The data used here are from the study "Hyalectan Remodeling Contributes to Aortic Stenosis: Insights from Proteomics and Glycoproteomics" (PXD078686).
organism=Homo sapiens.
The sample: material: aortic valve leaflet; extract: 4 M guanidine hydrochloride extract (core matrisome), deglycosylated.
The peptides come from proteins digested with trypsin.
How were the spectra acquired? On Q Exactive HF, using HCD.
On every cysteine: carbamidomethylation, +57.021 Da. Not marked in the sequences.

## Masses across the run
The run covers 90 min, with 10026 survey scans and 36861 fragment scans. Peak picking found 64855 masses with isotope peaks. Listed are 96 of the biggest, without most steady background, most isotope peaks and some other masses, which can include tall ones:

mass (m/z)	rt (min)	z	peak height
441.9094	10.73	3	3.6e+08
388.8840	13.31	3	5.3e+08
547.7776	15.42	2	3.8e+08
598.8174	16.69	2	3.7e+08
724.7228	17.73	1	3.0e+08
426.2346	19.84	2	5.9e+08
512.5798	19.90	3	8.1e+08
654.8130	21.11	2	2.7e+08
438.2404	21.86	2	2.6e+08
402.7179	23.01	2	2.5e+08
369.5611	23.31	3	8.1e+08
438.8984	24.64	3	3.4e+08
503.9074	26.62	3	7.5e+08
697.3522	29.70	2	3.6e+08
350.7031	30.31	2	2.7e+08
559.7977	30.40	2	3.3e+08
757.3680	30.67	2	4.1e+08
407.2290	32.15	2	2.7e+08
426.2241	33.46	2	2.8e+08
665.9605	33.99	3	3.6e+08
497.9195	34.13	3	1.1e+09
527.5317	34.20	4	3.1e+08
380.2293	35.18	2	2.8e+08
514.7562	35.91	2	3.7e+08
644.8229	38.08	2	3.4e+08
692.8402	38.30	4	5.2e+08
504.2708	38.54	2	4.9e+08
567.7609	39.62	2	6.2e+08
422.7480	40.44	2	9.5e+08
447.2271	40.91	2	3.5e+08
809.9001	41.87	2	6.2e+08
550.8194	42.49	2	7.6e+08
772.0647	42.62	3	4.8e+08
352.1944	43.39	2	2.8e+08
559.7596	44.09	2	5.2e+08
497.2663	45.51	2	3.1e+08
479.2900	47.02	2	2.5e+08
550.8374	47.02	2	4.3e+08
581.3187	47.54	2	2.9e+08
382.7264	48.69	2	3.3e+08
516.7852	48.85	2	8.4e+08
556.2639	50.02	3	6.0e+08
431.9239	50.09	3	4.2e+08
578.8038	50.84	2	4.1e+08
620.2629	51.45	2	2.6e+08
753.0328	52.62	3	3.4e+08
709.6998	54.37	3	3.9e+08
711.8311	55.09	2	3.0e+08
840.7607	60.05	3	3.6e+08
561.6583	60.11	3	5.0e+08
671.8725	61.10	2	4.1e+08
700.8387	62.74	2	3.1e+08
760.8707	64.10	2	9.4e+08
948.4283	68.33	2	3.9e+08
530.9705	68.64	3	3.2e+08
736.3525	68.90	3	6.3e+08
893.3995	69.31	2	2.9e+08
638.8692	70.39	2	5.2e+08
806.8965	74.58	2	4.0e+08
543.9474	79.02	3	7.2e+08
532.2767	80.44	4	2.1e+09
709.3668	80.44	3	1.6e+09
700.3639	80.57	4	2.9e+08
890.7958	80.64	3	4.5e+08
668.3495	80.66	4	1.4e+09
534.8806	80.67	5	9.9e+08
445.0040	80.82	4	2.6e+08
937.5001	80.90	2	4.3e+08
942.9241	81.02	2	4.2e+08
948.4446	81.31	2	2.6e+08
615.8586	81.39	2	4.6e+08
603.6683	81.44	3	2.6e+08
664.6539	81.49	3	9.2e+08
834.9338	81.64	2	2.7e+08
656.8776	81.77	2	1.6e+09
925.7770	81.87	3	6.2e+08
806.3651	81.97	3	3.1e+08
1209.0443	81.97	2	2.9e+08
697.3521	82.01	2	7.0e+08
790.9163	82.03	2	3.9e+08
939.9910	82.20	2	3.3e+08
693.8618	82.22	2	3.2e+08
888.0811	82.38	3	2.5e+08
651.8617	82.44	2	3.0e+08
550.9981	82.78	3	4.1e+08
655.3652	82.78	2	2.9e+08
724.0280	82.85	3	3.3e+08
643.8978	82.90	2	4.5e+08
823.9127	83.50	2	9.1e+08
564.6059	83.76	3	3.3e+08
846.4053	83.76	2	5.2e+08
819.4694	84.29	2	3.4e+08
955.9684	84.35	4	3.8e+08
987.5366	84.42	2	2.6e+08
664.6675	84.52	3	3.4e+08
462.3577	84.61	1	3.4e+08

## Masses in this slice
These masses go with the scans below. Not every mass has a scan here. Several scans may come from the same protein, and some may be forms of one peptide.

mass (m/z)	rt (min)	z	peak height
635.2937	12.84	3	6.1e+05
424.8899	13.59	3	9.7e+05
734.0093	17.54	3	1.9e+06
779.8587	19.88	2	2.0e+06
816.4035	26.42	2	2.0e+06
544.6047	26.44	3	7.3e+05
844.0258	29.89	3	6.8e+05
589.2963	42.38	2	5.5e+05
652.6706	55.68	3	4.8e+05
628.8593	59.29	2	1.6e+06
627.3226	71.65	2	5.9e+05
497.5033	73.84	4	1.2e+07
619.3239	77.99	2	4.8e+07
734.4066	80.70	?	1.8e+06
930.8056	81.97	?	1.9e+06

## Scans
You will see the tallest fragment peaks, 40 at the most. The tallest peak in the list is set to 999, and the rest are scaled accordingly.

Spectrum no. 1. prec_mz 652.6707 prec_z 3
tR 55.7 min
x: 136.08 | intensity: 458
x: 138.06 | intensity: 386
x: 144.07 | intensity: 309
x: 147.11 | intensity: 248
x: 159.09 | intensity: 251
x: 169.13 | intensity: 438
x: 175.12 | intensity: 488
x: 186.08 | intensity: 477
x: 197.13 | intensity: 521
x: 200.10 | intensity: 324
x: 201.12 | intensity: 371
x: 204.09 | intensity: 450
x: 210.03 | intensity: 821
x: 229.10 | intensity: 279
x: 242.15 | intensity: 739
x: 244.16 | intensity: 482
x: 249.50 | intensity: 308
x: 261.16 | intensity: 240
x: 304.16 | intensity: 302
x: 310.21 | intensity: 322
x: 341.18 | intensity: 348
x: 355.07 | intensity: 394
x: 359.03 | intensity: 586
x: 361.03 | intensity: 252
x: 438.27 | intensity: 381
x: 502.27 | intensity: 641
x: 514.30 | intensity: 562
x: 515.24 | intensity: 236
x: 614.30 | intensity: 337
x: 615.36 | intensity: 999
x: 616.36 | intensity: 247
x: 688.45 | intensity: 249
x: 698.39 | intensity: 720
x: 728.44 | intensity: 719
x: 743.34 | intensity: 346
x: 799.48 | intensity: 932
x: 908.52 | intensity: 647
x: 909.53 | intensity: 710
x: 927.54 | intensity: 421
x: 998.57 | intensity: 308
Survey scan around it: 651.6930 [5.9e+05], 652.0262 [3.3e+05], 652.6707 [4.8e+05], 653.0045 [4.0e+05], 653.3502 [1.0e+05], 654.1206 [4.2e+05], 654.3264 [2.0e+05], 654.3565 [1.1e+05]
Top hit: PMVSAQESQAQAILQQAR
Confidence: 0.99
Runners-up: none in contention
Protein: Collagen alpha-1(V) chain (COL5A1, P20908)
Annotated peaks:
  799.48 y_7
  728.44 y_6
  502.27 y_4
  175.12 y_1
  927.54 y_8
  743.34 b_7
  614.30 b_6
  998.57 y_9
  229.10 b_2

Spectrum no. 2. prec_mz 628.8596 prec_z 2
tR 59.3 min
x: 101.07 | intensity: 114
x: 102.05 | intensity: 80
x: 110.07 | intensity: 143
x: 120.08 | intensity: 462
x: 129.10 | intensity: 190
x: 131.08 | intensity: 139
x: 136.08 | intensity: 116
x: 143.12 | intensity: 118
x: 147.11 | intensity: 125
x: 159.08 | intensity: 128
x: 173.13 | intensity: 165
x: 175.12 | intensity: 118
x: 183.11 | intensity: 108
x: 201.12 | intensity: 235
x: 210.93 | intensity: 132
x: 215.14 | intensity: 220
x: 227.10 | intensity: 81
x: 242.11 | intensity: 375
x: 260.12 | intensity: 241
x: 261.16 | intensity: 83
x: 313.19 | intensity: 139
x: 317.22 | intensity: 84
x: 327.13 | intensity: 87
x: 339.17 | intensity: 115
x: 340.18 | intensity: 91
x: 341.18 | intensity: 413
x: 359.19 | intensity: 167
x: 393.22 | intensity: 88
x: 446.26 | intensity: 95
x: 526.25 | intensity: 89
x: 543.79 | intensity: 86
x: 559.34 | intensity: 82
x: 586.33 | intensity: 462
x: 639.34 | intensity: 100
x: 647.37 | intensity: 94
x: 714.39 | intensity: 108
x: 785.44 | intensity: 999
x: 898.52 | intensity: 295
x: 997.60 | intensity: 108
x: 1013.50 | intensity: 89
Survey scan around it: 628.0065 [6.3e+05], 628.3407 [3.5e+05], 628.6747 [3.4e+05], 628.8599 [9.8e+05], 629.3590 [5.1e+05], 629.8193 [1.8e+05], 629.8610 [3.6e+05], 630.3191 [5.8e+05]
Top hit: SATVIPEIEGIK
Confidence: 0.99
Runners-up: none in contention
Protein: Versican core protein (VCAN, P13611)
Annotated peaks:
  785.44 y_7
  341.18 b_4-H2O
  242.11 b_3-H2O
  898.52 y_8
  260.12 b_3
  201.12 int(TV)
  129.10 y_1-H2O
  359.19 b_4
  173.13 int(TV-CO)
  131.08 a_2
  159.08 b_2
  147.11 y_1
  183.11 int(TV-H2O)
  997.60 y_9
  639.34 int(PEIEGI)
  446.26 y_4
  340.18 int(IPE)
  526.25 int(PEIEG)
  393.22 y_7^2
  317.22 y_3
  559.34 y_5
  227.10 int(PE)
  102.05 immonium E

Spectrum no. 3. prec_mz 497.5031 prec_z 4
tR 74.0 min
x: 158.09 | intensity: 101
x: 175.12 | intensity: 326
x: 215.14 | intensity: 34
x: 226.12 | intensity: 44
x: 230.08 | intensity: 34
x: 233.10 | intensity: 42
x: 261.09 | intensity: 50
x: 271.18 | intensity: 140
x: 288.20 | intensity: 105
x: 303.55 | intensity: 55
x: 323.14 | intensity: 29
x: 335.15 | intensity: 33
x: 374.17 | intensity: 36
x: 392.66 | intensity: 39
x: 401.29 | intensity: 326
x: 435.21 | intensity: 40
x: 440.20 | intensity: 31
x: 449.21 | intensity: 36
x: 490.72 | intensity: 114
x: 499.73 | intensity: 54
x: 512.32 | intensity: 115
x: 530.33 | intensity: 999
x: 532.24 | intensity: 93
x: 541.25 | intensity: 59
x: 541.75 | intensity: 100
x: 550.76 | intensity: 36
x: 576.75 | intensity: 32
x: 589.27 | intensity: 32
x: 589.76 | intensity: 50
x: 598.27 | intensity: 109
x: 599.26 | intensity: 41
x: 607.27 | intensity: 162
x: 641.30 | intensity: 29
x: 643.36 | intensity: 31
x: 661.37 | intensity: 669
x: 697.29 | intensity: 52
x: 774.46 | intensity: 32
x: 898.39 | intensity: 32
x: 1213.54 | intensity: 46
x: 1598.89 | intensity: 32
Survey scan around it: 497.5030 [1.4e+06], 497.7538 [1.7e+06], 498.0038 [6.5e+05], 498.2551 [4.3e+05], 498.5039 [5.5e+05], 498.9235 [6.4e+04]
Top hit: EGHVM(ox)LSVEGTGLQASSLR
Confidence: 0.90
Runners-up: none in contention
Protein: Cadherin EGF LAG seven-pass G-type receptor 2 (CELSR2, Q9HCU4)
Annotated peaks:
  661.37 y_6
  175.12 y_1
  607.27 b_12^2
  271.18 y_2-NH3
  490.72 b_9-H2O^2
  598.27 b_12-H2O^2
  288.20 y_2
  158.09 y_1-NH3
  499.73 b_9^2
  1213.54 b_12
  435.21 b_8^2
  774.46 y_7
  643.36 y_6-H2O

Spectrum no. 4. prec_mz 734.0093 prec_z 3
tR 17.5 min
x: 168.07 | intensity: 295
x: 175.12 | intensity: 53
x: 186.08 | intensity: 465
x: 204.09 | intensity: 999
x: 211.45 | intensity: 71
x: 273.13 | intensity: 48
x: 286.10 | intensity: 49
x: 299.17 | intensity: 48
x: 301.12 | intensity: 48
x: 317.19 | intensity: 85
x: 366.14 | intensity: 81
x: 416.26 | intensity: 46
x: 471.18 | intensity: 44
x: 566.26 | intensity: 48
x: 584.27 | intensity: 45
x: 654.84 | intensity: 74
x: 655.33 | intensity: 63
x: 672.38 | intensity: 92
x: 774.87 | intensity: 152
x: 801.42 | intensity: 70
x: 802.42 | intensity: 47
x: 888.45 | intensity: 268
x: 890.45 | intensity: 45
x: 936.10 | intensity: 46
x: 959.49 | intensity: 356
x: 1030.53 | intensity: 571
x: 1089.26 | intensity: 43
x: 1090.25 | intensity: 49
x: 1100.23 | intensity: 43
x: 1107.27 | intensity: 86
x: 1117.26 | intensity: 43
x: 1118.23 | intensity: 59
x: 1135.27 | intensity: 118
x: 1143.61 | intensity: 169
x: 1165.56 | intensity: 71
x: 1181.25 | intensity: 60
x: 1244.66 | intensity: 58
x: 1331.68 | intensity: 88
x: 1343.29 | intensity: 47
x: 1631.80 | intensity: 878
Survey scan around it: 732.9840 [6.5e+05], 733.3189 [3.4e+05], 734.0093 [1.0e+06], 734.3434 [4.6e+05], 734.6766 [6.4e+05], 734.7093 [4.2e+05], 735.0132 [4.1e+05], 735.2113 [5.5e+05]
Top hit: GQDSTIAASEQQVAAR + O-linked sugar of composition HexNAc2Hex1 (+568.212 Da) (site open)
Confidence: 0.90
Runners-up: none in contention
Protein: Versican core protein (VCAN, P13611)
Annotated peaks:
  204.09 HexNAc oxonium
  1631.80 Y0
  1030.53 y_10
  186.08 HexNAc-H2O oxonium
  959.49 y_9
  168.07 HexNAc-2H2O oxonium
  888.45 y_8
  1143.61 y_11
  672.38 y_6
  1331.68 y_13
  317.19 y_3
  366.14 HexHexNAc oxonium
  801.42 y_7
  1244.66 y_12
  175.12 y_1
  299.17 int(QVA)
  416.26 y_4
  584.27 b_6-H2O
  471.18 b_5-H2O

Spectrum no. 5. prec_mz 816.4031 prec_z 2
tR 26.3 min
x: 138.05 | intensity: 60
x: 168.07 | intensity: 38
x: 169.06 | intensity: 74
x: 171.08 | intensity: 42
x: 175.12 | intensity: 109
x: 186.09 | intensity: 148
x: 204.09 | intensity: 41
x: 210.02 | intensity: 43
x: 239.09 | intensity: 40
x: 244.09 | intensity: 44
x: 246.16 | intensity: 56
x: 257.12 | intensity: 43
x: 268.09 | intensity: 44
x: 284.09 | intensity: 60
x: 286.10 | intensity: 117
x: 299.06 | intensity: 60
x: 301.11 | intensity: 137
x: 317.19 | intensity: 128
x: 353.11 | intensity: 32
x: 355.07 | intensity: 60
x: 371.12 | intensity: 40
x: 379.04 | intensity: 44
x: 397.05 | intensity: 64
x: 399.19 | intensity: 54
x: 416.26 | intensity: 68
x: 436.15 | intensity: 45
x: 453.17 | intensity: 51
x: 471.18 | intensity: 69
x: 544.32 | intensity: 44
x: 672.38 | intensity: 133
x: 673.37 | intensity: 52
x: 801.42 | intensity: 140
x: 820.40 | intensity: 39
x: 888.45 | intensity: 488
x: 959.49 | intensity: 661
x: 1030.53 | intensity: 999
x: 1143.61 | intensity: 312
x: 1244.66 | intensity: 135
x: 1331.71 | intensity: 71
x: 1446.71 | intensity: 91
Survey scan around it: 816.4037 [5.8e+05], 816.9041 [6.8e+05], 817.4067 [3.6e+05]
Top hit: GQDSTIAASEQQVAAR
Confidence: 0.99
Runners-up: none in contention
Protein: Versican core protein (VCAN, P13611)
Annotated peaks:
  1030.53 y_10
  959.49 y_9
  888.45 y_8
  1143.61 y_11
  186.09 b_2
  801.42 y_7
  301.11 b_3
  1244.66 y_12
  672.38 y_6
  317.19 y_3
  175.12 y_1
  1446.71 y_14
  169.06 b_2-NH3
  471.18 b_5-H2O
  416.26 y_4
  284.09 b_3-NH3
  246.16 y_2
  544.32 y_5
  244.09 int(QD)
  257.12 int(QQ)
  371.12 b_4-NH3

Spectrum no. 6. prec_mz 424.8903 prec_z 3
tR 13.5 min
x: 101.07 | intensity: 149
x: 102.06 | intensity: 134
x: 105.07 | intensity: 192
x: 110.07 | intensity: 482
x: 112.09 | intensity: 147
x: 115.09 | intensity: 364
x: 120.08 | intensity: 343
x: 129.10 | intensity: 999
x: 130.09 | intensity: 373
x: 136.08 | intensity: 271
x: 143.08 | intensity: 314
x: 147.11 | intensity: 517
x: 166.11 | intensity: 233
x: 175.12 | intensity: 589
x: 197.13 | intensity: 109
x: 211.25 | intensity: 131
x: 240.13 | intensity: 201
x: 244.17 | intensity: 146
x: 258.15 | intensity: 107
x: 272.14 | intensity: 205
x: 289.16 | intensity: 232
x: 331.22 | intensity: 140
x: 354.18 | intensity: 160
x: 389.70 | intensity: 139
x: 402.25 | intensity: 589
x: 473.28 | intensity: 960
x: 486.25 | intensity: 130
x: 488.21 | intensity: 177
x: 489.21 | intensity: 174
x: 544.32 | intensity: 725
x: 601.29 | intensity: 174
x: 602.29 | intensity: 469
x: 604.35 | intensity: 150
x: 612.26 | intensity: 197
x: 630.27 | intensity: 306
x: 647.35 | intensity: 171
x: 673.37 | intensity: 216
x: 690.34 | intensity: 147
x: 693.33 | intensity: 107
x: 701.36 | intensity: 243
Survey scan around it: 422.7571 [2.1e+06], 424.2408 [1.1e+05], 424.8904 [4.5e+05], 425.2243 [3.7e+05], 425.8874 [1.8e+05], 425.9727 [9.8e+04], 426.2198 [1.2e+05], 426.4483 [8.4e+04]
Top hit: EKAEGDVAALNR
Confidence: 0.99
Runners-up: none in contention
Protein: Tropomyosin alpha-4 chain (TPM4, P67936)
Annotated peaks:
  473.28 y_4
  544.32 y_5
  175.12 y_1
  402.25 y_3
  630.27 b_6
  289.16 y_2
  272.14 y_2-NH3
  240.13 b_2-H2O
  612.26 b_6-H2O
  112.09 immonium R-NH3
  102.06 a_1
  258.15 b_2

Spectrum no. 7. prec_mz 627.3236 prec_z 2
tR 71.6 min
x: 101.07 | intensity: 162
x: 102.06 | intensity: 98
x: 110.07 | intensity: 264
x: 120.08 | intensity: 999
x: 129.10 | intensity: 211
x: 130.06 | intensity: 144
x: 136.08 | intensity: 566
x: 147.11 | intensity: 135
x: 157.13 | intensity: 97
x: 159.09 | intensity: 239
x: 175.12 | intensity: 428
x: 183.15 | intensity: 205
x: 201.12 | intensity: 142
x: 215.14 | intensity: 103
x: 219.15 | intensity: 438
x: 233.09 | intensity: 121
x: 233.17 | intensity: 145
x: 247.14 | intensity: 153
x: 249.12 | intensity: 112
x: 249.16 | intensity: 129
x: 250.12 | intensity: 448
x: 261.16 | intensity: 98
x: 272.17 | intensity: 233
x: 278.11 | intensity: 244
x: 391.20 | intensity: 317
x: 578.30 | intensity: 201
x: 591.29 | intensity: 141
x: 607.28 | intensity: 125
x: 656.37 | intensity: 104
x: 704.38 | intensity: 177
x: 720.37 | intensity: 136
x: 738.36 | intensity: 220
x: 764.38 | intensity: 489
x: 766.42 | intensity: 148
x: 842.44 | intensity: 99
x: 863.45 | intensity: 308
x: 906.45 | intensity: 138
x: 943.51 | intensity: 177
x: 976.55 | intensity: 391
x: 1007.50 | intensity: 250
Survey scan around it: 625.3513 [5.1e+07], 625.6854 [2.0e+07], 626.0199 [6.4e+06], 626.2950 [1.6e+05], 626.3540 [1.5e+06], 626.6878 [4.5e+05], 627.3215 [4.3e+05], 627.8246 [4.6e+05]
Top hit: FVTWIEGVM(ox)R
Confidence: 0.45
Runners-up: FVTW(ox)IEGVMR, probability 0.25
The peaks do not settle the modification site.
Protein: Plasminogen (PLG, P00747), if the peptide is right
Annotated peaks, taking the likeliest candidate:
  120.08 immonium F
  219.15 a_2
  175.12 y_1
  1007.50 y_8
  159.09 immonium W
  943.51 y_8-CH4SO
  247.14 b_2
  906.45 y_7
  720.37 y_6
  607.28 y_5
  656.37 y_6-CH4SO
  102.06 immonium E

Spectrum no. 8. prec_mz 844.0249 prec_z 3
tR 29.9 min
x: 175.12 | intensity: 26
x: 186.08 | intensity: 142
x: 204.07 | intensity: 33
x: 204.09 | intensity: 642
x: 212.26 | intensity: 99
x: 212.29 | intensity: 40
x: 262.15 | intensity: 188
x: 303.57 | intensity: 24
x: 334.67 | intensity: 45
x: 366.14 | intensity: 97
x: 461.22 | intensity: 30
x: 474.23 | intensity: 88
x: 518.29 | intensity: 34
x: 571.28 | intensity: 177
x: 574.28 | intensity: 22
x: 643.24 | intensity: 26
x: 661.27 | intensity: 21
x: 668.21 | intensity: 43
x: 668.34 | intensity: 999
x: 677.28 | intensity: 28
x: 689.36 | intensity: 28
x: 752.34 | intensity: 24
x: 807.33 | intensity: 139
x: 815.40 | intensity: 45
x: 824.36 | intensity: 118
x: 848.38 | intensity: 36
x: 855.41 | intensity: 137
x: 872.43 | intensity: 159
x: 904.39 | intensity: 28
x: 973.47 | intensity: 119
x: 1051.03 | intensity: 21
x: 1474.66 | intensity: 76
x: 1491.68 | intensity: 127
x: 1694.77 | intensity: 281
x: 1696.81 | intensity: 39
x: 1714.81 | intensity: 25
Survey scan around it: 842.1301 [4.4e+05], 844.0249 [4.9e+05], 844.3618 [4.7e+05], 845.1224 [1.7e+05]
Top hit: FENQTGFPPPDSR, glycosylated (about 1038 Da of glycan, composition uncertain)
Confidence: 0.90
Runners-up: none in contention
Protein: Versican core protein (VCAN, P13611)
Annotated peaks:
  668.34 y_6
  204.09 HexNAc oxonium
  1694.77 Y1
  262.15 y_2
  571.28 y_5
  872.43 y_8
  186.08 HexNAc-H2O oxonium
  807.33 b_7-NH3
  855.41 y_8-NH3
  1491.68 Y0
  973.47 y_9
  824.36 b_7
  366.14 HexHexNAc oxonium
  474.23 y_4
  334.67 y_6^2
  815.40 y_7
  677.28 b_6
  904.39 b_8-NH3
  175.12 y_1

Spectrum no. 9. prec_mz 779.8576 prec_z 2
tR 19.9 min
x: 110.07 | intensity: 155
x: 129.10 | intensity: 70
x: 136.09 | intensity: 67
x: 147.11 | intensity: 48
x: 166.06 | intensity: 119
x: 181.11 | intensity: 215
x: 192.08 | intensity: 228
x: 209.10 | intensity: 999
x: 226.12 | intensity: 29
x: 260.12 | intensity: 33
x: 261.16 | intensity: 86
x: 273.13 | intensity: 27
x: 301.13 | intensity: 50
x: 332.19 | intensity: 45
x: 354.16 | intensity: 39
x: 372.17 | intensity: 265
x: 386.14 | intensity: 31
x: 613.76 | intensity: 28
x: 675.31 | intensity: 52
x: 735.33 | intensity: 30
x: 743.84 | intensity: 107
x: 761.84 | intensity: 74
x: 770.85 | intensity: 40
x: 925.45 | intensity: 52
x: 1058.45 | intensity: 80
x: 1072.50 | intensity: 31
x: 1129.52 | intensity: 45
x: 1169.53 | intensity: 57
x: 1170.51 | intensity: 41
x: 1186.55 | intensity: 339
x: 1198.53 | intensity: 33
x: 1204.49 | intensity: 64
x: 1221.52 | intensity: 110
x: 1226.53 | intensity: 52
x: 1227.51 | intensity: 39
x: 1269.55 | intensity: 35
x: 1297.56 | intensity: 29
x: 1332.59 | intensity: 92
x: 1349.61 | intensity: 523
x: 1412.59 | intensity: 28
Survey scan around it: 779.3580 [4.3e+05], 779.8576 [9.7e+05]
Top hit: TGP(ox)TGDP(ox)GPP(ox)GLMGEK
Confidence: 0.25
Runners-up: TGP(ox)TGDP(ox)GPPGLM(ox)GEK, probability 0.05; TGP(ox)TGDPGPP(ox)GLM(ox)GEK, probability 0.05
The peaks do not settle the modification site.
Protein: Collagen alpha-2(XI) chain (COL11A2, P13942), if the peptide is right
Annotated peaks, taking the likeliest candidate:
  1186.55 y_12
  129.10 y_1-H2O
  1169.53 y_12-NH3
  1226.53 b_13
  147.11 y_1
  1129.52 y_11
  770.85 p-H2O^2
  1269.55 y_13-H2O
  1412.59 b_15

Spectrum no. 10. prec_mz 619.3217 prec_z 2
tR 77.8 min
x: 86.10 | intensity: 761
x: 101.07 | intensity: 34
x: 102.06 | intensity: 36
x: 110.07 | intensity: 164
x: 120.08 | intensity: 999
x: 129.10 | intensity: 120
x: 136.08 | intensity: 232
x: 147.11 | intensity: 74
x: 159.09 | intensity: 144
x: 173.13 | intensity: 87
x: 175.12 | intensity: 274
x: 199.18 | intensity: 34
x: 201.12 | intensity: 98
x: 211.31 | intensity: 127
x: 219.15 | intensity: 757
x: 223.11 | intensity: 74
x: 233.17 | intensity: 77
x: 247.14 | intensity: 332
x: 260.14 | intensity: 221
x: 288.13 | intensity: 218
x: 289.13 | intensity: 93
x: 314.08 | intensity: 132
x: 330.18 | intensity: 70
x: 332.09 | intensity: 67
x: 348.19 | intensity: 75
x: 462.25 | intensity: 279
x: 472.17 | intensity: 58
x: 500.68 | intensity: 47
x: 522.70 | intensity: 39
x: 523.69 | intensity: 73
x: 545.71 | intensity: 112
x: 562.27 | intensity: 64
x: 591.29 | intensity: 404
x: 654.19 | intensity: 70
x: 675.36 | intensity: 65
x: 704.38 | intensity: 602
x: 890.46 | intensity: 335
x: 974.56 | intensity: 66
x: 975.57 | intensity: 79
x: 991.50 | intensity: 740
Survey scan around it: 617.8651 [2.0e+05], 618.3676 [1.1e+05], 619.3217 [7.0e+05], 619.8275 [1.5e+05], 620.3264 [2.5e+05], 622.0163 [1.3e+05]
Top hit: FVTWIEGVMR
Confidence: 0.99
Runners-up: none in contention
Protein: Plasminogen (PLG, P00747)
Annotated peaks:
  120.08 immonium F
  86.10 immonium L/I
  219.15 a_2
  991.50 y_8
  704.38 y_6
  591.29 y_5
  890.46 y_7
  247.14 b_2
  462.25 y_4
  175.12 y_1
  260.14 int(TW-CO)
  288.13 int(TW)
  159.09 immonium W
  201.12 int(VT)
  289.13 y_2-NH3
  173.13 int(VT-CO)
  348.19 b_3
  330.18 b_3-H2O
  102.06 immonium E

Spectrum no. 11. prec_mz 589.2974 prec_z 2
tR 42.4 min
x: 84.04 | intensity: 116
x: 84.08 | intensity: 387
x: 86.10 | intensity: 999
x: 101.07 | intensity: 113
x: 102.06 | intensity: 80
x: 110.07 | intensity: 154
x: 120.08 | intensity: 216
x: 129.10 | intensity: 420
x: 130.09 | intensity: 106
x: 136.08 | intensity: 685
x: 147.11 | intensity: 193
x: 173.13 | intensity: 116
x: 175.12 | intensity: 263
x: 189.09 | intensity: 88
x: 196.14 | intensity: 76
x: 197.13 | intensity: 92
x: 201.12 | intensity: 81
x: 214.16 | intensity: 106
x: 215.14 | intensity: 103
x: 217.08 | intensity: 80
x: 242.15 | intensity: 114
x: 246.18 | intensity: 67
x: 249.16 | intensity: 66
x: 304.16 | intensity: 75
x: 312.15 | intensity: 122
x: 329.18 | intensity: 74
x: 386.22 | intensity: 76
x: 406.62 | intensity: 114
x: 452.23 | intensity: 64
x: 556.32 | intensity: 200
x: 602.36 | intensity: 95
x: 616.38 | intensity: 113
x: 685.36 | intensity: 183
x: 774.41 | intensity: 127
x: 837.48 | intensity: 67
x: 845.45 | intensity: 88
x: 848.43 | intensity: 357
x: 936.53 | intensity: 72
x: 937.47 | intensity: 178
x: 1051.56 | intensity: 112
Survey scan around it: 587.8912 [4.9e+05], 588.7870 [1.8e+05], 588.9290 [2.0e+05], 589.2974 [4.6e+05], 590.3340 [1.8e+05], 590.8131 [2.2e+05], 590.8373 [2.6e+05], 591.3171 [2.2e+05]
Top hit: DTIYEGIGGPR
Confidence: 0.99
Runners-up: none in contention
Protein: Collagen alpha-1(V) chain (COL5A1, P20908)
Annotated peaks:
  86.10 immonium L/I
  136.08 immonium Y
  848.43 y_8
  175.12 y_1
  556.32 y_6
  685.36 y_7
  312.15 b_3-H2O
  84.04 immonium E-H2O
  215.14 int(TI)
  197.13 int(TI-H2O)
  189.09 a_2
  217.08 b_2
  102.06 immonium E
  386.22 y_4

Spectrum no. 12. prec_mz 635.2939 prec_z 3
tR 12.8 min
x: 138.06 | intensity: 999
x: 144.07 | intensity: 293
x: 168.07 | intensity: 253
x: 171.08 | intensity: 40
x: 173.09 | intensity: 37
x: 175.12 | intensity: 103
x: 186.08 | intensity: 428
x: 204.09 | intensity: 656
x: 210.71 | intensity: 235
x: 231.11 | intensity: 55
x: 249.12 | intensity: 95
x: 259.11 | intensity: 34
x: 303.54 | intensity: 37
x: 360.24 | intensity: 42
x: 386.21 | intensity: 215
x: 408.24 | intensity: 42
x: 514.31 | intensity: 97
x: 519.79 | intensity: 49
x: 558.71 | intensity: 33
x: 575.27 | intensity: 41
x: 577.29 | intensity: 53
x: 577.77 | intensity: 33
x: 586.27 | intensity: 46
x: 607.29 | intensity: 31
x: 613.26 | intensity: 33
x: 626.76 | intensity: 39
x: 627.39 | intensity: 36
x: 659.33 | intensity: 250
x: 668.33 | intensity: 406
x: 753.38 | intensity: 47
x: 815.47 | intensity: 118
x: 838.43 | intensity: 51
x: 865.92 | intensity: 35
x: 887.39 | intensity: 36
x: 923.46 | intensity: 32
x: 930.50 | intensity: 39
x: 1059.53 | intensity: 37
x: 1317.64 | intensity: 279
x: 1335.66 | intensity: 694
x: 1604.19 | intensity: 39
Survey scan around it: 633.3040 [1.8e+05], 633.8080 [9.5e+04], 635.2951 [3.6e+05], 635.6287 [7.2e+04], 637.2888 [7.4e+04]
Top hit: EFEDSTLKPNR plus O-linked sugar of composition HexNAc2Hex1 (+568.212 Da), site not determined
Confidence: 0.90
Runners-up: none in contention
Protein: Versican core protein (VCAN, P13611)
Annotated peaks:
  138.06 HexNAc fragment oxonium
  1335.66 Y0
  204.09 HexNAc oxonium
  186.08 HexNAc-H2O oxonium
  668.33 Y0^2
  144.07 HexNAc fragment oxonium
  168.07 HexNAc-2H2O oxonium
  386.21 y_3
  815.47 y_7
  175.12 y_1
  514.31 y_4
  249.12 a_2
  408.24 y_7^2
  930.50 y_8
  1059.53 y_9
  627.39 y_5
  259.11 b_2-H2O

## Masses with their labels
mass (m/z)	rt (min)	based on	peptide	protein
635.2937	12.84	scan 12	EFEDSTLKPNR and O-linked sugar of composition HexNAc2Hex1 (+568.212 Da), position not fixed by the fragments	VCAN
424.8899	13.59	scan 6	EKAEGDVAALNR	TPM4
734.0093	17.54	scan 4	GQDSTIAASEQQVAAR with O-linked sugar of composition HexNAc2Hex1 (+568.212 Da) (unlocalised)	VCAN
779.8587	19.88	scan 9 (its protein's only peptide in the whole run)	TGP(ox)TGDP(ox)GPP(ox)GLMGEK (only a guess)	COL11A2, if the peptide is right (rests on one peptide)
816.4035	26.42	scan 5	GQDSTIAASEQQVAAR	VCAN
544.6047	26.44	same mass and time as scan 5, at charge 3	GQDSTIAASEQQVAAR	VCAN
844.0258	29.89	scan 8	FENQTGFPPPDSR plus an N-glycan near 1038 Da; its composition is open	VCAN
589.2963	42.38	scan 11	DTIYEGIGGPR	COL5A1
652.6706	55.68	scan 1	PMVSAQESQAQAILQQAR	COL5A1
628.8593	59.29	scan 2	SATVIPEIEGIK	VCAN
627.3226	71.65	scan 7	FVTWIEGVM(ox)R (only a guess)	PLG, if the peptide is right
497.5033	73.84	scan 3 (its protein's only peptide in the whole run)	EGHVM(ox)LSVEGTGLQASSLR	CELSR2 (rests on one peptide)
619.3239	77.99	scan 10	FVTWIEGVMR	PLG
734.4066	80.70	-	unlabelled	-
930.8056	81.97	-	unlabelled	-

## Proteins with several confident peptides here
- Scans 1 and 11: 2 peptides of Collagen alpha-1(V) chain (COL5A1, P20908). These scans cover residues 439-449 and 537-554 of its 1838 residues.
- Scans 2, 4, 5, 8 and 12: 4 peptides of Versican core protein (VCAN, P13611). These scans cover residues 328-340, 2526-2536, 2699-2710 and 3021-3036 of its 3396 residues.